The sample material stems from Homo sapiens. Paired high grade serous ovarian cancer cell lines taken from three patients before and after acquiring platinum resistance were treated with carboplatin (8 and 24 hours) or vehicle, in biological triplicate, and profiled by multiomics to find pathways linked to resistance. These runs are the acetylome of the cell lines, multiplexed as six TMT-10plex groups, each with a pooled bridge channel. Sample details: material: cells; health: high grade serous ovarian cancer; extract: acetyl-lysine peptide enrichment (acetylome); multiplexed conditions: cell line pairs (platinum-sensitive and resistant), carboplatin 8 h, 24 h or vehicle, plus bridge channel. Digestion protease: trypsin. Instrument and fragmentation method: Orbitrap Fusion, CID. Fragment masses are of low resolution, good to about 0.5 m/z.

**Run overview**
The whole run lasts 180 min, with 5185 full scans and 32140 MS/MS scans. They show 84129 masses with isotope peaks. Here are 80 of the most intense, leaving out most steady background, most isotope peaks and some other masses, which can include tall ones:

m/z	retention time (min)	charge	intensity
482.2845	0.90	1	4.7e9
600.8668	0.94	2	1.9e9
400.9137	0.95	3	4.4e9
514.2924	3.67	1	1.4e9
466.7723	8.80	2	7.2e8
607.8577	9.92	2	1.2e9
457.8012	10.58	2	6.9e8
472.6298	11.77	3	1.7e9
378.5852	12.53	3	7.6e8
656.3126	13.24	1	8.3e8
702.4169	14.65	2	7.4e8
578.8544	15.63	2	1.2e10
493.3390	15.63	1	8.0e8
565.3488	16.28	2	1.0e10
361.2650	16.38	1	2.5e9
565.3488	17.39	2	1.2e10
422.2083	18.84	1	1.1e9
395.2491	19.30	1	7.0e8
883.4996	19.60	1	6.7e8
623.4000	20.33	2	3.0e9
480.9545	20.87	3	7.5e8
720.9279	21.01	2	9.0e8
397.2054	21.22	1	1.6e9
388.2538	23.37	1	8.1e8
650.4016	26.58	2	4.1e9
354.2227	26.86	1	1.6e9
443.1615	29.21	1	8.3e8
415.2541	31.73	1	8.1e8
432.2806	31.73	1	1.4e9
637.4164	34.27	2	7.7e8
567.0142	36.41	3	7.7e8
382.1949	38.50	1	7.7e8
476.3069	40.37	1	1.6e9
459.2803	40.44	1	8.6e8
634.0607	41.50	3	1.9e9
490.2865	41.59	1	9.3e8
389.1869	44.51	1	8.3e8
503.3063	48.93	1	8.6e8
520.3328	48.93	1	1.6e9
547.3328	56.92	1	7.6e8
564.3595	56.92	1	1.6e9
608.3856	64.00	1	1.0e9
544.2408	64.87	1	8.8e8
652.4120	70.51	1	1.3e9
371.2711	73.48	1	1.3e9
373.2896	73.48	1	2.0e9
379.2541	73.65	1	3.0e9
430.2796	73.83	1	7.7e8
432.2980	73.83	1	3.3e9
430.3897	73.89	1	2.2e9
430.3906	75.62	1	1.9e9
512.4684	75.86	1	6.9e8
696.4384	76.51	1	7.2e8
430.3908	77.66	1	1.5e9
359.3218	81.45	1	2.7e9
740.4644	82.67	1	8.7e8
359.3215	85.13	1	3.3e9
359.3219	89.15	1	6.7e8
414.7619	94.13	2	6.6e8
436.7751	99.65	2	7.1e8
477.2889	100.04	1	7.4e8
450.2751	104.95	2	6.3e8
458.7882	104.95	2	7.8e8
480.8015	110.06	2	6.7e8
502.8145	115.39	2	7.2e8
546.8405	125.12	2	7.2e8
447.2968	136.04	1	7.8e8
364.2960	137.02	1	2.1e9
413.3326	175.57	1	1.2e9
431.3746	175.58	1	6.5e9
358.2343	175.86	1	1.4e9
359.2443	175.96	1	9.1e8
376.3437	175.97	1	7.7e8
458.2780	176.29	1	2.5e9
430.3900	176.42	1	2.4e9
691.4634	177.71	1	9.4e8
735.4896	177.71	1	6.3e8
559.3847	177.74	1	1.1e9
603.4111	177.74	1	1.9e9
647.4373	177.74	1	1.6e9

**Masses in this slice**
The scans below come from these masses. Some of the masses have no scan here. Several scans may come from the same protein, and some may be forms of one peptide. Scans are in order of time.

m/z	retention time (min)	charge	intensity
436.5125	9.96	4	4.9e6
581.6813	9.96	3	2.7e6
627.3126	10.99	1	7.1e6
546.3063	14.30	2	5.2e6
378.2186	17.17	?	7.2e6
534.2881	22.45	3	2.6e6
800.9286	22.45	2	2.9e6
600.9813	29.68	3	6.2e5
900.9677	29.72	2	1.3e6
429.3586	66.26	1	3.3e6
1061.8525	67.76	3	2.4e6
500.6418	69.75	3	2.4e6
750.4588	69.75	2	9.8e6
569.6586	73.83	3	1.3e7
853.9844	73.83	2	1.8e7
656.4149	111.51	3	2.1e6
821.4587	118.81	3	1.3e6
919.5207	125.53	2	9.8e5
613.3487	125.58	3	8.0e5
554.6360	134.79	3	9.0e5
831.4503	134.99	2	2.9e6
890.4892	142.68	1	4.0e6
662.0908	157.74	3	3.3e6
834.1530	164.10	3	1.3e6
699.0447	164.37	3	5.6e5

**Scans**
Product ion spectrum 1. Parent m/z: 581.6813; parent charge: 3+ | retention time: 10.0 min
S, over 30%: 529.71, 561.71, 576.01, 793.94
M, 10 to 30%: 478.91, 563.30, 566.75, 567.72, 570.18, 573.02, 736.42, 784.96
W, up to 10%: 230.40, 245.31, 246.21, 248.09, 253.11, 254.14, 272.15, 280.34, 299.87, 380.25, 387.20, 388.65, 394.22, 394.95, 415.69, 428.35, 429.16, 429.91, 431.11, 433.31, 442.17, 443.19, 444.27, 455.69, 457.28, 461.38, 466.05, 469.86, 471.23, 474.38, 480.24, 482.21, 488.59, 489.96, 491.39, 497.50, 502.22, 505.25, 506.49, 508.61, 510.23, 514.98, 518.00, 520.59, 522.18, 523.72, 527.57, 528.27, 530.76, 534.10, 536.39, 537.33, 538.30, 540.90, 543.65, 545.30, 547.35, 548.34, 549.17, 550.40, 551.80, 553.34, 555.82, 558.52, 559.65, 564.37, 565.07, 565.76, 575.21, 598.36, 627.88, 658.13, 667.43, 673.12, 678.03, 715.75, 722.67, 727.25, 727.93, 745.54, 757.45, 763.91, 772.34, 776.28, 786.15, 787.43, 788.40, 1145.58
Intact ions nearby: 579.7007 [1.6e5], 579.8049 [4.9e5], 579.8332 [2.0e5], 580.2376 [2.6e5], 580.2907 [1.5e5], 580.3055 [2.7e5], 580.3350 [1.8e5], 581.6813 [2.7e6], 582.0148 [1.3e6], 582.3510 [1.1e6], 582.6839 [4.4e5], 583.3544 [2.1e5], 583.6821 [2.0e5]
Candidate: (+229.16)-K(+229.16)AEATGEK(+42.01)RPR [99%]
Protein: High mobility group protein HMGI-C (HMGA2, P52926)
What each peak is: y2 (272.15), y4++ (299.87), b3++ (394.22), y8++ (478.91), b10+++ (523.72), y10-H2O++ or y10-NH3++ (570.18), precursor-H2O+++ (576.01), y4 (598.36), b9++ (736.42), b10++ (784.96), b3 (787.43), b3 isotope (788.40), b7 (1145.58)

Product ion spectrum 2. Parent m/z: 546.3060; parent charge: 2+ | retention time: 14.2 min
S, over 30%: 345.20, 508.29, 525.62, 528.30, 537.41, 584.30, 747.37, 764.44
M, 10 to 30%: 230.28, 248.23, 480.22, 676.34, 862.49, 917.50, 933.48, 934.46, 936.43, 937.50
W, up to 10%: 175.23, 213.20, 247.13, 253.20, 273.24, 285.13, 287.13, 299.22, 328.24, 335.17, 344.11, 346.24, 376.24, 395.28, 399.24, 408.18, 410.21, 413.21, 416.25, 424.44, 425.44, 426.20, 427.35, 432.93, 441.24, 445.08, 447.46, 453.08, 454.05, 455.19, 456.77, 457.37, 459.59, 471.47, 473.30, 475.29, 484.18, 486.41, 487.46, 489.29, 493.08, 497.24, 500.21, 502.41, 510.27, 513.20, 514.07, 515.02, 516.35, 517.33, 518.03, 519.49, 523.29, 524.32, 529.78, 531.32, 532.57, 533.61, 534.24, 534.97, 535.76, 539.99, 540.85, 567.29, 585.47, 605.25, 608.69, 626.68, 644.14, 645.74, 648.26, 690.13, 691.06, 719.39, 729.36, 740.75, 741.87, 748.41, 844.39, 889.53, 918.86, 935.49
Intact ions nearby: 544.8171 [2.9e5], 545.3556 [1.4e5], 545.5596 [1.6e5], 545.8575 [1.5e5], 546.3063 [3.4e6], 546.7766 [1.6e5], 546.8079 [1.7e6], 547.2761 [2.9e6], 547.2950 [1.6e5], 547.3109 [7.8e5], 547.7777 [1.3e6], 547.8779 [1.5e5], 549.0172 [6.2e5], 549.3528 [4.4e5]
Candidate: (+229.16)-DYPAAK(+42.01)R [99%]
Protein: Myc proto-oncogene protein (MYC, P01106)
What each peak is: y1 (175.23), y2-NH3 (328.24), y2 or b1 (345.20), y3-NH3 (399.24), y3 (416.25), a2 (480.22), b2 (508.29), precursor-H2O++ (537.41), y5-NH3 (567.29), y5 (584.30), y5 isotope (585.47), b3 (605.25), b4 (676.34), y6 (747.37), y6 isotope (748.41), b6 (917.50)

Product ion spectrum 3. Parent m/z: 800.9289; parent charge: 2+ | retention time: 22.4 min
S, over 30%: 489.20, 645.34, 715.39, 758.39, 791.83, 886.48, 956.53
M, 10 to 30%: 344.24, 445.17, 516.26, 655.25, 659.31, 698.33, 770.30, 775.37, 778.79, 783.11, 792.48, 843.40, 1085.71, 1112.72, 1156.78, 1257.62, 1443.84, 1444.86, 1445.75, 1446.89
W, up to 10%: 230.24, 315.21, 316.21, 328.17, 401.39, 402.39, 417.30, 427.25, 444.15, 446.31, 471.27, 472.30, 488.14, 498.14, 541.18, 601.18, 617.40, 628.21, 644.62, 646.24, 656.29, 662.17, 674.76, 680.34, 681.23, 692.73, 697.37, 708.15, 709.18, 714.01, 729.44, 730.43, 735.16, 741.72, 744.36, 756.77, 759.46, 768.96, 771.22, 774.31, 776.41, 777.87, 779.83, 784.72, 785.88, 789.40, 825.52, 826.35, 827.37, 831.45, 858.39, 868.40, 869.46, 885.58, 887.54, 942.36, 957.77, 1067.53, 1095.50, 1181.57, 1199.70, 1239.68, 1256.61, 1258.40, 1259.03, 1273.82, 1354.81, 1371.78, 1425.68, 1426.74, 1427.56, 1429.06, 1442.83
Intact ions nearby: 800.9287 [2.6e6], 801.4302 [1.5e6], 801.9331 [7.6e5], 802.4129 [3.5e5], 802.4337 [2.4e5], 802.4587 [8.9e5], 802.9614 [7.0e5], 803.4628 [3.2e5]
Candidate: (+229.16)-NTAELQPESGK(+42.01)R [99%]
Protein: Protein phosphatase 1G (PPM1G, O15355)
What each peak is: a1 (316.21), b1 (344.24), a2 (417.30), b2-H2O (427.25), b2 (445.17), b2 isotope (446.31), y4-H2O (471.27), y4-NH3 (472.30), y4 (489.20), b3 (516.26), a4 (617.40), b4 (645.34), b4 isotope (646.24), y6-H2O (697.37), y6-NH3 (698.33), y6 (715.39), a5 (730.43), b5 (758.39), b5 isotope (759.46), precursor-H2O++ (791.83), y7-H2O (825.52), y7-NH3 (826.35), y7-NH3 isotope (827.37), y7 (843.40), b6-H2O (868.40), b6-NH3 (869.46), b6 (886.48), b6 isotope (887.54), y8 (956.53), y9-H2O (1067.53), y9 (1085.71), b8-NH3 (1095.50), b8 (1112.72), y10 (1156.78), b9-H2O (1181.57), b9 (1199.70), b10 (1256.61), y11 (1257.62), b11 (1426.74), b11 isotope (1427.56)

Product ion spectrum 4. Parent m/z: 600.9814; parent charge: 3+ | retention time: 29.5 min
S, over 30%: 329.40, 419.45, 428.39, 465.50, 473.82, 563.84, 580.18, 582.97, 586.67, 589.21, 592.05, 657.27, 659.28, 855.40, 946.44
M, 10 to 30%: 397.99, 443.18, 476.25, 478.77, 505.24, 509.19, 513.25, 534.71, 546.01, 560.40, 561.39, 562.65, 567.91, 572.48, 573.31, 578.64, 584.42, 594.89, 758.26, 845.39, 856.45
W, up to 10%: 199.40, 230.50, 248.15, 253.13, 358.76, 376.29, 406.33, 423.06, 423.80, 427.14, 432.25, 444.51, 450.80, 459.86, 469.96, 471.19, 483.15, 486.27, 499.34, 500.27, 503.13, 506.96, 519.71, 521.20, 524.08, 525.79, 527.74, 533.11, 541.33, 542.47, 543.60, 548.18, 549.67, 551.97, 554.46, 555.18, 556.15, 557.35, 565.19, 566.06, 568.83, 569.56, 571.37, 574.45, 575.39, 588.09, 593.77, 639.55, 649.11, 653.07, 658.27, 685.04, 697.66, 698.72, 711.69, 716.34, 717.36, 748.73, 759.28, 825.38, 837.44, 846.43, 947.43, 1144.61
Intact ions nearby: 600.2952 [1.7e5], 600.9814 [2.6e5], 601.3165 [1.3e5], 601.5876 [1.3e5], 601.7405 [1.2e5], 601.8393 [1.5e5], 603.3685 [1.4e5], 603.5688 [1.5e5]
Candidate: (+229.16)-GGDSIGETPTPGASK(+42.01)R [99%]
Protein: Splicing factor 3B subunit 1 (SF3B1, O75533)
What each peak is: y6++ (329.40), y12+++ (419.45), y8++ (428.39), y3 (432.25), b8++ (473.82), y9++ (478.77), b9-H2O++ (513.25), y10++ (543.60), y5 (560.40), b10-H2O++ (563.84), precursor-H2O+++ (594.89), y6 (657.27), y6 isotope (658.27), b5 (659.28), b6 (716.34), y7 (758.26), y7 isotope (759.28), y8-H2O (837.44), b7 (845.39), b7 isotope (846.43), y8 (855.40), y8 isotope (856.45), b8 (946.44), b8 isotope (947.43), b10 (1144.61)

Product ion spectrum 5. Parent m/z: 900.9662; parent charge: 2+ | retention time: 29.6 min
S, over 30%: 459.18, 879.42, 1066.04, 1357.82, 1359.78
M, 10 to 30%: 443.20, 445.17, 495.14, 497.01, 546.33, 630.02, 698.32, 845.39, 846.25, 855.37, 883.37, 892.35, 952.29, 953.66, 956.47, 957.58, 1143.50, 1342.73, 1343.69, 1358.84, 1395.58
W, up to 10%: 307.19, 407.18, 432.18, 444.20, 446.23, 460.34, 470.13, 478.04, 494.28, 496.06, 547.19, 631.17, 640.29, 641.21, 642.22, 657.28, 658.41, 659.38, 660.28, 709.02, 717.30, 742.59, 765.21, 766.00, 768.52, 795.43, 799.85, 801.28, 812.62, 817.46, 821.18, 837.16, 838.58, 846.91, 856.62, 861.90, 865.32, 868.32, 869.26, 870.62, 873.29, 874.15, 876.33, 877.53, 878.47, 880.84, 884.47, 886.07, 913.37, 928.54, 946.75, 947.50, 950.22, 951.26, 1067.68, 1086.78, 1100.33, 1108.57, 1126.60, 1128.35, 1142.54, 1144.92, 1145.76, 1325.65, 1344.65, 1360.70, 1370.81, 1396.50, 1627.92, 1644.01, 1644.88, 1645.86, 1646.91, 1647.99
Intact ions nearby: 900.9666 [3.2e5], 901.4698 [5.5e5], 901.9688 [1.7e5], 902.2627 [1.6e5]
The same neutral mass as scan 4, at another charge and at about the same time. Shared peaks include scan 4's b7, y3, y6 and y8.
Candidate: (+229.16)-GGDSIGETPTPGASK(+42.01)R [90%]
Protein: Splicing factor 3B subunit 1 (SF3B1, O75533)
What each peak is: y3 (432.18), b3 (459.18), b3 isotope (460.34), b4 (546.33), b4 isotope (547.19), y6-NH3 (640.29), y6 (657.28), b6-H2O (698.32), a7 (817.46), b7 (845.39), y8 (855.37), b8-H2O (928.54), y9 (956.47), b10-H2O (1126.60), y11 (1142.54), y13-NH3 (1325.65), y13 (1342.73)

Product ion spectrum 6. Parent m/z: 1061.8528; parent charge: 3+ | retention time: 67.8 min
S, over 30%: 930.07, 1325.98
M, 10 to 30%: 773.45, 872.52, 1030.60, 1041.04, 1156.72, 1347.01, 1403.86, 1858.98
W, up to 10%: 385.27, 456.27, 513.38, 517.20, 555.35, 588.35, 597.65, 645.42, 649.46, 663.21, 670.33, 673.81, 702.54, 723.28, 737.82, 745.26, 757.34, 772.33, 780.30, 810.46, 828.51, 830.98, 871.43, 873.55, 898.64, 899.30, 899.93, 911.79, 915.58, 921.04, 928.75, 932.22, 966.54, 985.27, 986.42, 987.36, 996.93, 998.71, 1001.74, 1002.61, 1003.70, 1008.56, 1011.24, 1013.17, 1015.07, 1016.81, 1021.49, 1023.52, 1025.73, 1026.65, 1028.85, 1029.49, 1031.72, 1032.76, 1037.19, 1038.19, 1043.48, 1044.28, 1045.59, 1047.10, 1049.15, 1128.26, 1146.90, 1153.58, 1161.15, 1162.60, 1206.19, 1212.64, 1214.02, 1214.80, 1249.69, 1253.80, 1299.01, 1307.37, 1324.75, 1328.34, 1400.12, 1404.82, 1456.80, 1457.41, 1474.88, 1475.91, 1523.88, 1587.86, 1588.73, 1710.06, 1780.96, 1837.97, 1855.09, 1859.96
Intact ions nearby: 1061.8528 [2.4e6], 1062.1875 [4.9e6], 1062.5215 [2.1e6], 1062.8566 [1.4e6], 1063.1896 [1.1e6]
Candidate: (+229.16)-GTEAGQVGEPGIPTGEAGPSC(+57.02)SSASDK(+42.01)LPR [99%]
Protein: Protein phosphatase 1G (PPM1G, O15355)
What each peak is: y3 (385.27), y4 (555.35), b4 (588.35), y5 (670.33), y12++ (673.81), y13++ (702.54), b6 (773.45), y7 (828.51), y16++ (830.98), b7 (872.52), b7 isotope (873.55), y8-NH3 (898.64), y8 (915.58), y18-H2O++ (921.04), y18++ (930.07), y19++ (986.42), y9 (1002.61), y9 isotope (1003.70), y20++ (1015.07), a9 (1030.60), y23++ (1156.72), y10 (1162.60), y24++ (1206.19), b11 (1212.64), y27-NH3++ or b12 (1325.98), y13 (1403.86), y14 (1474.88), y14 isotope (1475.91), b16 (1710.06), b17 (1780.96), b18 (1837.97), y18 (1858.98), y18 isotope (1859.96)

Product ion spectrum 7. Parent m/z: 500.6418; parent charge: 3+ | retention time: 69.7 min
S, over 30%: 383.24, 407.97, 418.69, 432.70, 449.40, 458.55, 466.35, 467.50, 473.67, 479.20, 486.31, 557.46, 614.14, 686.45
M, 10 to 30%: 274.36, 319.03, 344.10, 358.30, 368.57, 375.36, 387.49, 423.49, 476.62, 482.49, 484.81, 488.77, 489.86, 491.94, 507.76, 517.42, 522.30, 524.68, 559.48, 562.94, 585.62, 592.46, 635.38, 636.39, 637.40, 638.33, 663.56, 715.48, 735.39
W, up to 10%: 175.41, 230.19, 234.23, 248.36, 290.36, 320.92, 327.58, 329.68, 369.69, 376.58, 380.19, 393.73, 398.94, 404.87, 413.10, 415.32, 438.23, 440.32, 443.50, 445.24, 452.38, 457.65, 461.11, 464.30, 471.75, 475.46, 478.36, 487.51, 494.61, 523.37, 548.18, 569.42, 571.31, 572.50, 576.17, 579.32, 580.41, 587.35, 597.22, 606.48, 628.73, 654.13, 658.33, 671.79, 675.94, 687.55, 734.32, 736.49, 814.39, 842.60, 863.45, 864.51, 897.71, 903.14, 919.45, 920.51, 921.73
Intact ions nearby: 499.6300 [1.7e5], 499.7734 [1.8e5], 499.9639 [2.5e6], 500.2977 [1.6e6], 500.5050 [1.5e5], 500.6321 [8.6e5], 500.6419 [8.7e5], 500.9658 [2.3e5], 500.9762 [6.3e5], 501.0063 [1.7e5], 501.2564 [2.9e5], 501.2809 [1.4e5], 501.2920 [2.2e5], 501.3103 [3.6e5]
Candidate: (+229.16)-NVGSAGVTVVIVR [99%]
Protein: Phosphoserine aminotransferase (PSAT1, Q9Y617)
What each peak is: y2 (274.36), y6++ or b1 (344.10), b6++ (358.30), y3 (387.49), b7++ (407.97), a2 (415.32), b8-H2O++ (449.40), b8++ (458.55), y4 (486.31), y4 isotope (487.51), b9++ (507.76), b10++ (557.46), b4-H2O (569.42), y5 (585.62), b4 (587.35), b11++ (614.14), b5 (658.33), b12++ (663.56), y6 (686.45), y6 isotope (687.55), b6 (715.48), b7 (814.39), y8 (842.60)

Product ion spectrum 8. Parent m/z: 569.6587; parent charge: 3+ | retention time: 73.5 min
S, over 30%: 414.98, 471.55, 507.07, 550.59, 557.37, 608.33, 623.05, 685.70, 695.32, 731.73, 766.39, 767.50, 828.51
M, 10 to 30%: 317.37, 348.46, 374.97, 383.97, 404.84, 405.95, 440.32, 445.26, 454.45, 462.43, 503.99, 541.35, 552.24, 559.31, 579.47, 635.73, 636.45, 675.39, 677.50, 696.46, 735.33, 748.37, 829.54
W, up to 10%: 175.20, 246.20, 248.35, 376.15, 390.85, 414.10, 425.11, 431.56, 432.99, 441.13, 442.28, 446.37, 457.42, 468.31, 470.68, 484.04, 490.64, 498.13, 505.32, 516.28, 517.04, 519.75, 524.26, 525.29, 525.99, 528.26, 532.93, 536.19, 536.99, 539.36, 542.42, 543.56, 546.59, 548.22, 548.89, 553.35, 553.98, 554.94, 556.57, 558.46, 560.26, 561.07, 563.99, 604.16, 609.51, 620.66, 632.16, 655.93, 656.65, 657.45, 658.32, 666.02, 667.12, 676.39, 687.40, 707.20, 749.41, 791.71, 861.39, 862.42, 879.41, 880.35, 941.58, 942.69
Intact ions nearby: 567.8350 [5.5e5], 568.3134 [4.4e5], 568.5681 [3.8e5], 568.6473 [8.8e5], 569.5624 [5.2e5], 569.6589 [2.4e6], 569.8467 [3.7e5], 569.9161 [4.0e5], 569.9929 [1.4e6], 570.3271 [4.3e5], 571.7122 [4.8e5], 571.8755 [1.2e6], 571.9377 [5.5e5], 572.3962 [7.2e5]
Candidate: (+229.16)-LVSEK(+42.01)LASYQAAR [99%]
Protein: Myc proto-oncogene protein (MYC, P01106)
What each peak is: y1 (175.20), y2 (246.20), y6++ (348.46), y7++ (383.97), b5++ (414.98), y8++ (440.32), b2 (442.28), y4 (445.26), y4 isotope (446.37), b6-H2O++ (462.43), b6++ (471.55), b7++ (507.07), y9++ (525.29), b8-H2O++ (541.35), b8++ (550.59), y5 (608.33), y5 isotope (609.51), b9-H2O++ (623.05), b4 (658.32), y6 (695.32), y6 isotope (696.46), b11++ (731.73), y7-H2O (748.37), y7 (766.39), b5 (828.51), b5 isotope (829.54), y8 (879.41), y8 isotope (880.35), b6 (941.58), b6 isotope (942.69)

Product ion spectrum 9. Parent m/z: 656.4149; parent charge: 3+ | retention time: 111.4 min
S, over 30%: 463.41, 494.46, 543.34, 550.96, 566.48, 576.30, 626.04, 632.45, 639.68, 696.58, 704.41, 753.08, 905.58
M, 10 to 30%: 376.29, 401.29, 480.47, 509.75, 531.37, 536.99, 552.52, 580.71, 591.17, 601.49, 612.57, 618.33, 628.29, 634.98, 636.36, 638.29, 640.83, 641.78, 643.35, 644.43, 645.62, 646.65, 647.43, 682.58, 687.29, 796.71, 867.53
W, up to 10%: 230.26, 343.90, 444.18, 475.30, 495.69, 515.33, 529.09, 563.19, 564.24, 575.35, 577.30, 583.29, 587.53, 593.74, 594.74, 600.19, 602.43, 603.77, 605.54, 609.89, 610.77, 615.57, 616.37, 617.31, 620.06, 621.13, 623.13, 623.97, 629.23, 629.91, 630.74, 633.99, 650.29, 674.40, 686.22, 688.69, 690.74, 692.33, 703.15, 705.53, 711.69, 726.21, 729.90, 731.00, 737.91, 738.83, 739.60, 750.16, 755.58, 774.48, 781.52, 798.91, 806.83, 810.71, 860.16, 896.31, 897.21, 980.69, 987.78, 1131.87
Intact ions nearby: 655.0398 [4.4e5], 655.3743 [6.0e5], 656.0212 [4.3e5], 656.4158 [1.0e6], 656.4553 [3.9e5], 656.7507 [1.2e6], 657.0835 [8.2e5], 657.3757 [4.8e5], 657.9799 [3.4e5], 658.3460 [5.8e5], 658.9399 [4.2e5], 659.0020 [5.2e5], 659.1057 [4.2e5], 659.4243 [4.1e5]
Candidate: (+229.16)-K(+229.16)LTWLYQLSK(+229.16) [99%]
Protein: Cullin-1 (CUL1, Q13616)
What each peak is: y1 (376.29), b3++ (401.29), y2 (463.41), b4++ (494.46), b5++ (550.96), y3 (576.30), y3 isotope (577.30), b1 (587.53), b6++ (632.45), b7++ (696.58), y4 (704.41), y4 isotope (705.53), b8++ (753.08), b9++ (796.71), y5 (867.53), y6 (980.69), b4 (987.78)

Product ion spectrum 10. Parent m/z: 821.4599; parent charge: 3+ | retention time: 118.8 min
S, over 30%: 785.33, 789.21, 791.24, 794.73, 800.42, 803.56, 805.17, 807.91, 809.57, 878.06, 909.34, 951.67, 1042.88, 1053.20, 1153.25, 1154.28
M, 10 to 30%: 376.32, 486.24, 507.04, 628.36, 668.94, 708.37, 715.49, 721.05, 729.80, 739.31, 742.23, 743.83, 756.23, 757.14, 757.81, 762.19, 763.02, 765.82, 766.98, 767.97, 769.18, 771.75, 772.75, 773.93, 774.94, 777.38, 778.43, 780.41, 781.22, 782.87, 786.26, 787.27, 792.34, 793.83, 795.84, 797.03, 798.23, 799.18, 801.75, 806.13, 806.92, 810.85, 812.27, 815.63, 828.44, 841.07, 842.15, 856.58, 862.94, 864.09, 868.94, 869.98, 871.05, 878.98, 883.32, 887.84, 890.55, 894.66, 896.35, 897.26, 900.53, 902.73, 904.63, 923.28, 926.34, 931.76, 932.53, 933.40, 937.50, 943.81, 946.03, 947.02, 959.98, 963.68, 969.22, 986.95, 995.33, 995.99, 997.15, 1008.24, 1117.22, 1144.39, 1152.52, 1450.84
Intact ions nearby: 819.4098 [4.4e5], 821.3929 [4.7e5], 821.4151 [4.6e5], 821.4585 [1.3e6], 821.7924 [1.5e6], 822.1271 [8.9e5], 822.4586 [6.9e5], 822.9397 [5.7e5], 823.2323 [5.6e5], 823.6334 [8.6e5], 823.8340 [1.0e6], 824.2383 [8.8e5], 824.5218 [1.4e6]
Candidate: (+229.16)-QQLGTVRPGLGMTSVFIC(+57.02)LR [99%]
Protein: All-trans-retinol 13,14-reductase (RETSAT, Q6NUM9)
What each peak is: b2 (486.24), b7++ (507.04), y5 (708.37), b13++ (785.33), precursor-H2O+++ (815.63), b14++ or a6 (828.44), b6 (856.58), b15++ (878.06), y7 (894.66), y17++ (932.53), b16++ (951.67), b17++ (1008.24), y19++ (1053.20), y13 (1450.84)

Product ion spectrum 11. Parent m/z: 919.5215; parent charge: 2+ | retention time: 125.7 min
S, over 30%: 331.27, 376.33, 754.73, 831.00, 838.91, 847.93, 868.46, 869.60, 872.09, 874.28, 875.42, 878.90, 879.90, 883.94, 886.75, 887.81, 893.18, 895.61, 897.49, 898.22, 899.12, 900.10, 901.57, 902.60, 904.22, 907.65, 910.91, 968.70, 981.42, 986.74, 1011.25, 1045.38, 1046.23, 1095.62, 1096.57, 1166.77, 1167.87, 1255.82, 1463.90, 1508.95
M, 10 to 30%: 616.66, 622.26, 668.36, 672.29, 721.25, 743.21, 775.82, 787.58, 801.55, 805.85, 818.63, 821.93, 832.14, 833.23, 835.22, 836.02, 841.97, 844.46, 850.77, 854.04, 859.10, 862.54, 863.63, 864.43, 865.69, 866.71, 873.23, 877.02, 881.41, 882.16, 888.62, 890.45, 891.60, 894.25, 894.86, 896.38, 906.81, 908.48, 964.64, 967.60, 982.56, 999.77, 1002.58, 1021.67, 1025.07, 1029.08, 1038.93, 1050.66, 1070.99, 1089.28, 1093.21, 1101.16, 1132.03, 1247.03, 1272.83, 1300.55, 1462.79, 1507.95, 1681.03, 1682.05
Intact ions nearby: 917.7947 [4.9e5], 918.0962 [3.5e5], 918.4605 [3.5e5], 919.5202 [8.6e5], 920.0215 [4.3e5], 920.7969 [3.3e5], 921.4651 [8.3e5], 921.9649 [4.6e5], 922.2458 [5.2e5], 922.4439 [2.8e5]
Candidate: (+229.16)-TPMIAGGLFVMDK(+229.16) [90%]
Protein: Polypeptide N-acetylgalactosaminyltransferase 2 (GALNT2, Q10471)
What each peak is: b1 (331.27), y1 (376.33), y3 (622.26), b4 (672.29), y4 (721.25), b5 (743.21), y12++ (754.73), y5 (868.46), precursor-H2O++ (910.91), y6 (981.42), y6 isotope (982.56), y8 (1095.62), y9 (1166.77), b12 (1462.79), y12 (1507.95)

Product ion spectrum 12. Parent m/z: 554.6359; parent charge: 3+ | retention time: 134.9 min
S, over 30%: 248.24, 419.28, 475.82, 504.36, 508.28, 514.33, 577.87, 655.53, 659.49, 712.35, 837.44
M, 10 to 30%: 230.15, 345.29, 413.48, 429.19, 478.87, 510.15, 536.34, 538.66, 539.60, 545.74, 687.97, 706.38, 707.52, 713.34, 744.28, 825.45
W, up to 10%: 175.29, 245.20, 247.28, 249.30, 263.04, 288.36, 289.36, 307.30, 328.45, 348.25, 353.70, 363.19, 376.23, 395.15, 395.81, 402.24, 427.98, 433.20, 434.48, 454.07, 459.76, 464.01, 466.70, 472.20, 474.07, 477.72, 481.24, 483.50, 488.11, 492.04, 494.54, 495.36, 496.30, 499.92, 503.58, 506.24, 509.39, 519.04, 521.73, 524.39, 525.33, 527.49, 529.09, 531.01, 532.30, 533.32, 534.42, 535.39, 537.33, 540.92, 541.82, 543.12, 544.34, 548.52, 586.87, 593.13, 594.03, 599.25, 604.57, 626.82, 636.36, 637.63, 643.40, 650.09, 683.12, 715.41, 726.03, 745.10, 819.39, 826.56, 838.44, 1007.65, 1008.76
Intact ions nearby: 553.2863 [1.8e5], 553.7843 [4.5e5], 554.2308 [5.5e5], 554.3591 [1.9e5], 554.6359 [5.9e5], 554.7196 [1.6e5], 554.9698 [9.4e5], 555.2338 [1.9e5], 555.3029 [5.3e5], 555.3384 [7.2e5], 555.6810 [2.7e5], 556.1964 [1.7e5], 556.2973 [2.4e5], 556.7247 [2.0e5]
Candidate: (+229.16)-AYELMLGFYGIR [99%]
Protein: Opioid growth factor receptor (OGFR, Q9NZT2)
What each peak is: y3 (345.29), y7++ (413.48), b5++ (419.28), b6++ (475.82), y8++ (478.87), b7++ (504.36), y4 (508.28), y4 isotope (509.39), b8++ (577.87), y5 (655.53), b9++ (659.49), b10++ (687.97), b4 (706.38), b4 isotope (707.52), y6 (712.35), y6 isotope (713.34), b11++ (744.28), b5-H2O (819.39), y7 (825.45), y7 isotope (826.56), b5 (837.44), b5 isotope (838.44)

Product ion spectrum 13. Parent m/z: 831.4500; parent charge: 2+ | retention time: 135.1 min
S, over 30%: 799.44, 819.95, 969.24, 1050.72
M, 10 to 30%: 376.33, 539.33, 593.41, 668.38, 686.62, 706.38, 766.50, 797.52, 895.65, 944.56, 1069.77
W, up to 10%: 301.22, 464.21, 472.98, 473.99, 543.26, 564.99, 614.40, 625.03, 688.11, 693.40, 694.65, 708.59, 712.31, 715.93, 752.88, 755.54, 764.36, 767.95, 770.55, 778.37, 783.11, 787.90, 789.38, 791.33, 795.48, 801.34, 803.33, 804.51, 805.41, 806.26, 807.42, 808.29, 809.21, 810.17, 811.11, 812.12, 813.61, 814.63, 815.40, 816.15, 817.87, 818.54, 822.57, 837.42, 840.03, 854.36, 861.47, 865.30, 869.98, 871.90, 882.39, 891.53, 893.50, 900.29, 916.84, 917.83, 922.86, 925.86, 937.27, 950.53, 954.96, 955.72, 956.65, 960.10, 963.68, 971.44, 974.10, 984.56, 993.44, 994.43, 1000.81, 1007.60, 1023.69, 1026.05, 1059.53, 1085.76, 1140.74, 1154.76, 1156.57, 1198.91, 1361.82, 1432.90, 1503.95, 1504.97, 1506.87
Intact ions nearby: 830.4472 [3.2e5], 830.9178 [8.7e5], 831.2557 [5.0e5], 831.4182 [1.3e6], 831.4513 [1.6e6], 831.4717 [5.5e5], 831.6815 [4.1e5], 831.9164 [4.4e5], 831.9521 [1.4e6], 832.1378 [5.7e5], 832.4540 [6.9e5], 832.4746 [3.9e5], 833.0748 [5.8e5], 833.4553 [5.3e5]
Candidate: (+229.16)-AYELMLGFYGIR [90%]
Protein: Opioid growth factor receptor (OGFR, Q9NZT2)
What each peak is: b1 (301.22), b3 (593.41), b4 (706.38), b5 (837.42), b6 (950.53), y8 (956.65), b7 (1007.60), y9 (1069.77), b8 (1154.76), y11 (1361.82)

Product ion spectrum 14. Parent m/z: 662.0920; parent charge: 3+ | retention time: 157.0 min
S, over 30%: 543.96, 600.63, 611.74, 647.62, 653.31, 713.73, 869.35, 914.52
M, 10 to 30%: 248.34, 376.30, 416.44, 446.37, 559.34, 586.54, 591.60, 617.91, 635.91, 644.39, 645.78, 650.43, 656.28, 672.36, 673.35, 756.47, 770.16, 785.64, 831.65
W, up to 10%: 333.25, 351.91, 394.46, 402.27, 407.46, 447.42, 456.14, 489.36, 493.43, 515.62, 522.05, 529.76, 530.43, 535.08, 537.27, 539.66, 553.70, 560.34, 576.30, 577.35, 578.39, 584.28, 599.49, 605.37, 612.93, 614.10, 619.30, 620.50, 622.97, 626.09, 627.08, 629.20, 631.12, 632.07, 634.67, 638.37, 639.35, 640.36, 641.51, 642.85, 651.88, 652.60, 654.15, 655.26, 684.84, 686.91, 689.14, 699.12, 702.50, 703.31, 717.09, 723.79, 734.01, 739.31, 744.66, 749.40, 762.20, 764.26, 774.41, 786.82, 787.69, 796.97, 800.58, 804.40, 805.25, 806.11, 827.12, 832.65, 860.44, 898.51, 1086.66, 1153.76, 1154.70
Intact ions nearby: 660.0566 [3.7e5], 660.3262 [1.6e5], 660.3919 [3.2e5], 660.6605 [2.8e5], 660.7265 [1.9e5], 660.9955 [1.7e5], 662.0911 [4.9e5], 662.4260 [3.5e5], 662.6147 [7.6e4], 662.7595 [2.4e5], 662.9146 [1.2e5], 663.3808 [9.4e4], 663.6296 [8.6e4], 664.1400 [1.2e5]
Candidate: unassigned

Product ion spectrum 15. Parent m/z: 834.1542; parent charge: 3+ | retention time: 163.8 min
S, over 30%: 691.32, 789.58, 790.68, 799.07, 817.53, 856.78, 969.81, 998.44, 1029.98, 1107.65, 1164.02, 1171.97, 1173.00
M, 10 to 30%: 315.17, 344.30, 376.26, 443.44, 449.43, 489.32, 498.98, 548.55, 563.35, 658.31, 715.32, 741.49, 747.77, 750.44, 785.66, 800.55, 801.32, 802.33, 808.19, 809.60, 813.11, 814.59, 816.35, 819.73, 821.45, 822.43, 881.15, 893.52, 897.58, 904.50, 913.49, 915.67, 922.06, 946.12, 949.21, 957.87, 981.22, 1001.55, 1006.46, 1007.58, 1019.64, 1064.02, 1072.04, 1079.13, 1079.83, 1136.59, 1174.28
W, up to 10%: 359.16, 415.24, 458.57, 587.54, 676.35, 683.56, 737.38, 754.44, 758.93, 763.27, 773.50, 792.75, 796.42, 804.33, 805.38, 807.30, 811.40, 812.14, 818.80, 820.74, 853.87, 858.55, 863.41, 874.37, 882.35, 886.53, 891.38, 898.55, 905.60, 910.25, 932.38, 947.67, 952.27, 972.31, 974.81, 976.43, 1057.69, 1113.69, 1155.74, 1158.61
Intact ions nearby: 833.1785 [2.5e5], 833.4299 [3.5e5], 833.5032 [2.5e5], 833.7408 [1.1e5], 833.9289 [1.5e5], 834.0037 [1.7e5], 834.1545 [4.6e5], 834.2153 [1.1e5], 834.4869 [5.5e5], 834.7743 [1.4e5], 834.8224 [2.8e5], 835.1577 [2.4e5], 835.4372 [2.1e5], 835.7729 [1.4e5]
Relative to scan 7, this peptide measures about 1000.54 Da heavier. Shared peaks include scan 7's b4, b5, b6 and b7. Moved by the same mass, divided by the ion's charge: that scan's b12++ to 1164.02 (b21++ here).
Candidate: (+229.16)-NVGSAGVTVVIVRDDLLGFALR [99%]
Protein: Phosphoserine aminotransferase (PSAT1, Q9Y617)
What each peak is: b1 (344.30), y3 (359.16), a2 (415.24), b2 (443.44), y4-NH3 (489.32), y5 (563.35), b4 (587.54), b5 (658.31), y6 (676.35), b6 (715.32), b13++ (741.49), y7 (789.58), y7 isotope (790.68), b7-H2O (796.42), b14++ (799.07), b7 (814.59), b15++ (856.78), y8-H2O (886.53), y16++ (893.52), b8-H2O (897.58), y8 (904.50), y8 isotope (905.60), b8 (915.67), y17++ (922.06), y18++ (957.87), b17++ (969.81), b18++ (998.44), y9-H2O or y19++ (1001.55), y9 (1019.64), y20++ (1029.98), y21++ (1079.13), b10 (1113.69), y10-NH3 (1158.61), b21++ (1164.02)

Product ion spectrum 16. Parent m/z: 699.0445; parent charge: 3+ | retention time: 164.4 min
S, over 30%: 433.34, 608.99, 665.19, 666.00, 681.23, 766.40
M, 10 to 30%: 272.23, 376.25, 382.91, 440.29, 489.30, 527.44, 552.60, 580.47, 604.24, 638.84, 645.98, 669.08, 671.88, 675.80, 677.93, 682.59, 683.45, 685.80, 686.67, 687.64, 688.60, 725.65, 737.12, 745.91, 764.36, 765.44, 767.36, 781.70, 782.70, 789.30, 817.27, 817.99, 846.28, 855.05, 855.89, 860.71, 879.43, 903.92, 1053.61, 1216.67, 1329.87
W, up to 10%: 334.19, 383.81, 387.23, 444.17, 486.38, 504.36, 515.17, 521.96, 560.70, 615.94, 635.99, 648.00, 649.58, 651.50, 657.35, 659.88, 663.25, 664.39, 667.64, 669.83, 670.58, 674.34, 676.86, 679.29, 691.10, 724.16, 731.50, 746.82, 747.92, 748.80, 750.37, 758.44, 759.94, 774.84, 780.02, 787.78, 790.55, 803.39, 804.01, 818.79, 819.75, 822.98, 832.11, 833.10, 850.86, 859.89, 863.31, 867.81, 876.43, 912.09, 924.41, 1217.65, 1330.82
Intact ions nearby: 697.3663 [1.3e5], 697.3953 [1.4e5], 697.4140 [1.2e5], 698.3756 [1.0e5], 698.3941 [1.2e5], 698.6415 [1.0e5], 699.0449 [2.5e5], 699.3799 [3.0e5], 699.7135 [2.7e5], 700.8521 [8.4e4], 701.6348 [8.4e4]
Candidate: (+229.16)-SLSFLFEYIGEM(+15.99)GK(+229.16) [99%]
Protein: Splicing factor 3B subunit 1 (SF3B1, O75533)
What each peak is: y1 (376.25), y2 (433.34), y6++ (440.29), a3 (489.30), y7++ (521.96), b7++ (527.44), y3 (580.47), b8++ (608.99), y9++ (659.88), b4 (664.39), b9++ (665.19), b11++ (758.44), y5 (766.40), y5 isotope (767.36), b12-H2O++ (822.98), b12++ (832.11), b13++ (860.71), y6 (879.43), b6 (924.41), b7 (1053.61), b8 (1216.67), b8 isotope (1217.65), b9 (1329.87), b9 isotope (1330.82)

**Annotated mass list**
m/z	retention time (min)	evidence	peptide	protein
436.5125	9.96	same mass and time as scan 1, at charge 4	(+229.16)-K(+229.16)AEATGEK(+42.01)RPR	HMGA2
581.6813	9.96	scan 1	(+229.16)-K(+229.16)AEATGEK(+42.01)RPR	HMGA2
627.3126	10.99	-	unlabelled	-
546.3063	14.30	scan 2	(+229.16)-DYPAAK(+42.01)R	MYC
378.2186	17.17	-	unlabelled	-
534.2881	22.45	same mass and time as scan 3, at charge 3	(+229.16)-NTAELQPESGK(+42.01)R	PPM1G
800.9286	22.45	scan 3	(+229.16)-NTAELQPESGK(+42.01)R	PPM1G
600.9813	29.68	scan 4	(+229.16)-GGDSIGETPTPGASK(+42.01)R	SF3B1
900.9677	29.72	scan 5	(+229.16)-GGDSIGETPTPGASK(+42.01)R	SF3B1
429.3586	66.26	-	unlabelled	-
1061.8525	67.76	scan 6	(+229.16)-GTEAGQVGEPGIPTGEAGPSC(+57.02)SSASDK(+42.01)LPR	PPM1G
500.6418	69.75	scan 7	(+229.16)-NVGSAGVTVVIVR	PSAT1
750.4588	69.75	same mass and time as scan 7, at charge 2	(+229.16)-NVGSAGVTVVIVR	PSAT1
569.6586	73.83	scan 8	(+229.16)-LVSEK(+42.01)LASYQAAR	MYC
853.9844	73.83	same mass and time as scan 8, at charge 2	(+229.16)-LVSEK(+42.01)LASYQAAR	MYC
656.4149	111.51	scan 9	(+229.16)-K(+229.16)LTWLYQLSK(+229.16)	CUL1
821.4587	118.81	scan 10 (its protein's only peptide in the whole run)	(+229.16)-QQLGTVRPGLGMTSVFIC(+57.02)LR	RETSAT (rests on one peptide)
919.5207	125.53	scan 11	(+229.16)-TPMIAGGLFVMDK(+229.16)	GALNT2
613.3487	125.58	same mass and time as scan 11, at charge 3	(+229.16)-TPMIAGGLFVMDK(+229.16)	GALNT2
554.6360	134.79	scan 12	(+229.16)-AYELMLGFYGIR	OGFR
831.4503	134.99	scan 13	(+229.16)-AYELMLGFYGIR	OGFR
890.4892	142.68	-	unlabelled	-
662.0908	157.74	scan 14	unlabelled	-
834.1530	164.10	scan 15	(+229.16)-NVGSAGVTVVIVRDDLLGFALR	PSAT1
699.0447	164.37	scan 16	(+229.16)-SLSFLFEYIGEM(+15.99)GK(+229.16)	SF3B1

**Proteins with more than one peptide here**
- Scans 2 and 8: 2 peptides of Myc proto-oncogene protein (MYC, P01106). These scans cover residues 159-171 and 333-339 of its 454 residues.
- Scans 3 and 6: 2 peptides of Protein phosphatase 1G (PPM1G, O15355). These scans cover residues 221-250 and 509-520 of its 546 residues.
- Scans 4, 5 and 16: 2 peptides of Splicing factor 3B subunit 1 (SF3B1, O75533). These scans cover residues 319-334 and 1150-1163 of its 1304 residues.
- Scans 7 and 15: 2 peptides of Phosphoserine aminotransferase (PSAT1, Q9Y617). These scans cover residues 201-222 of its 370 residues.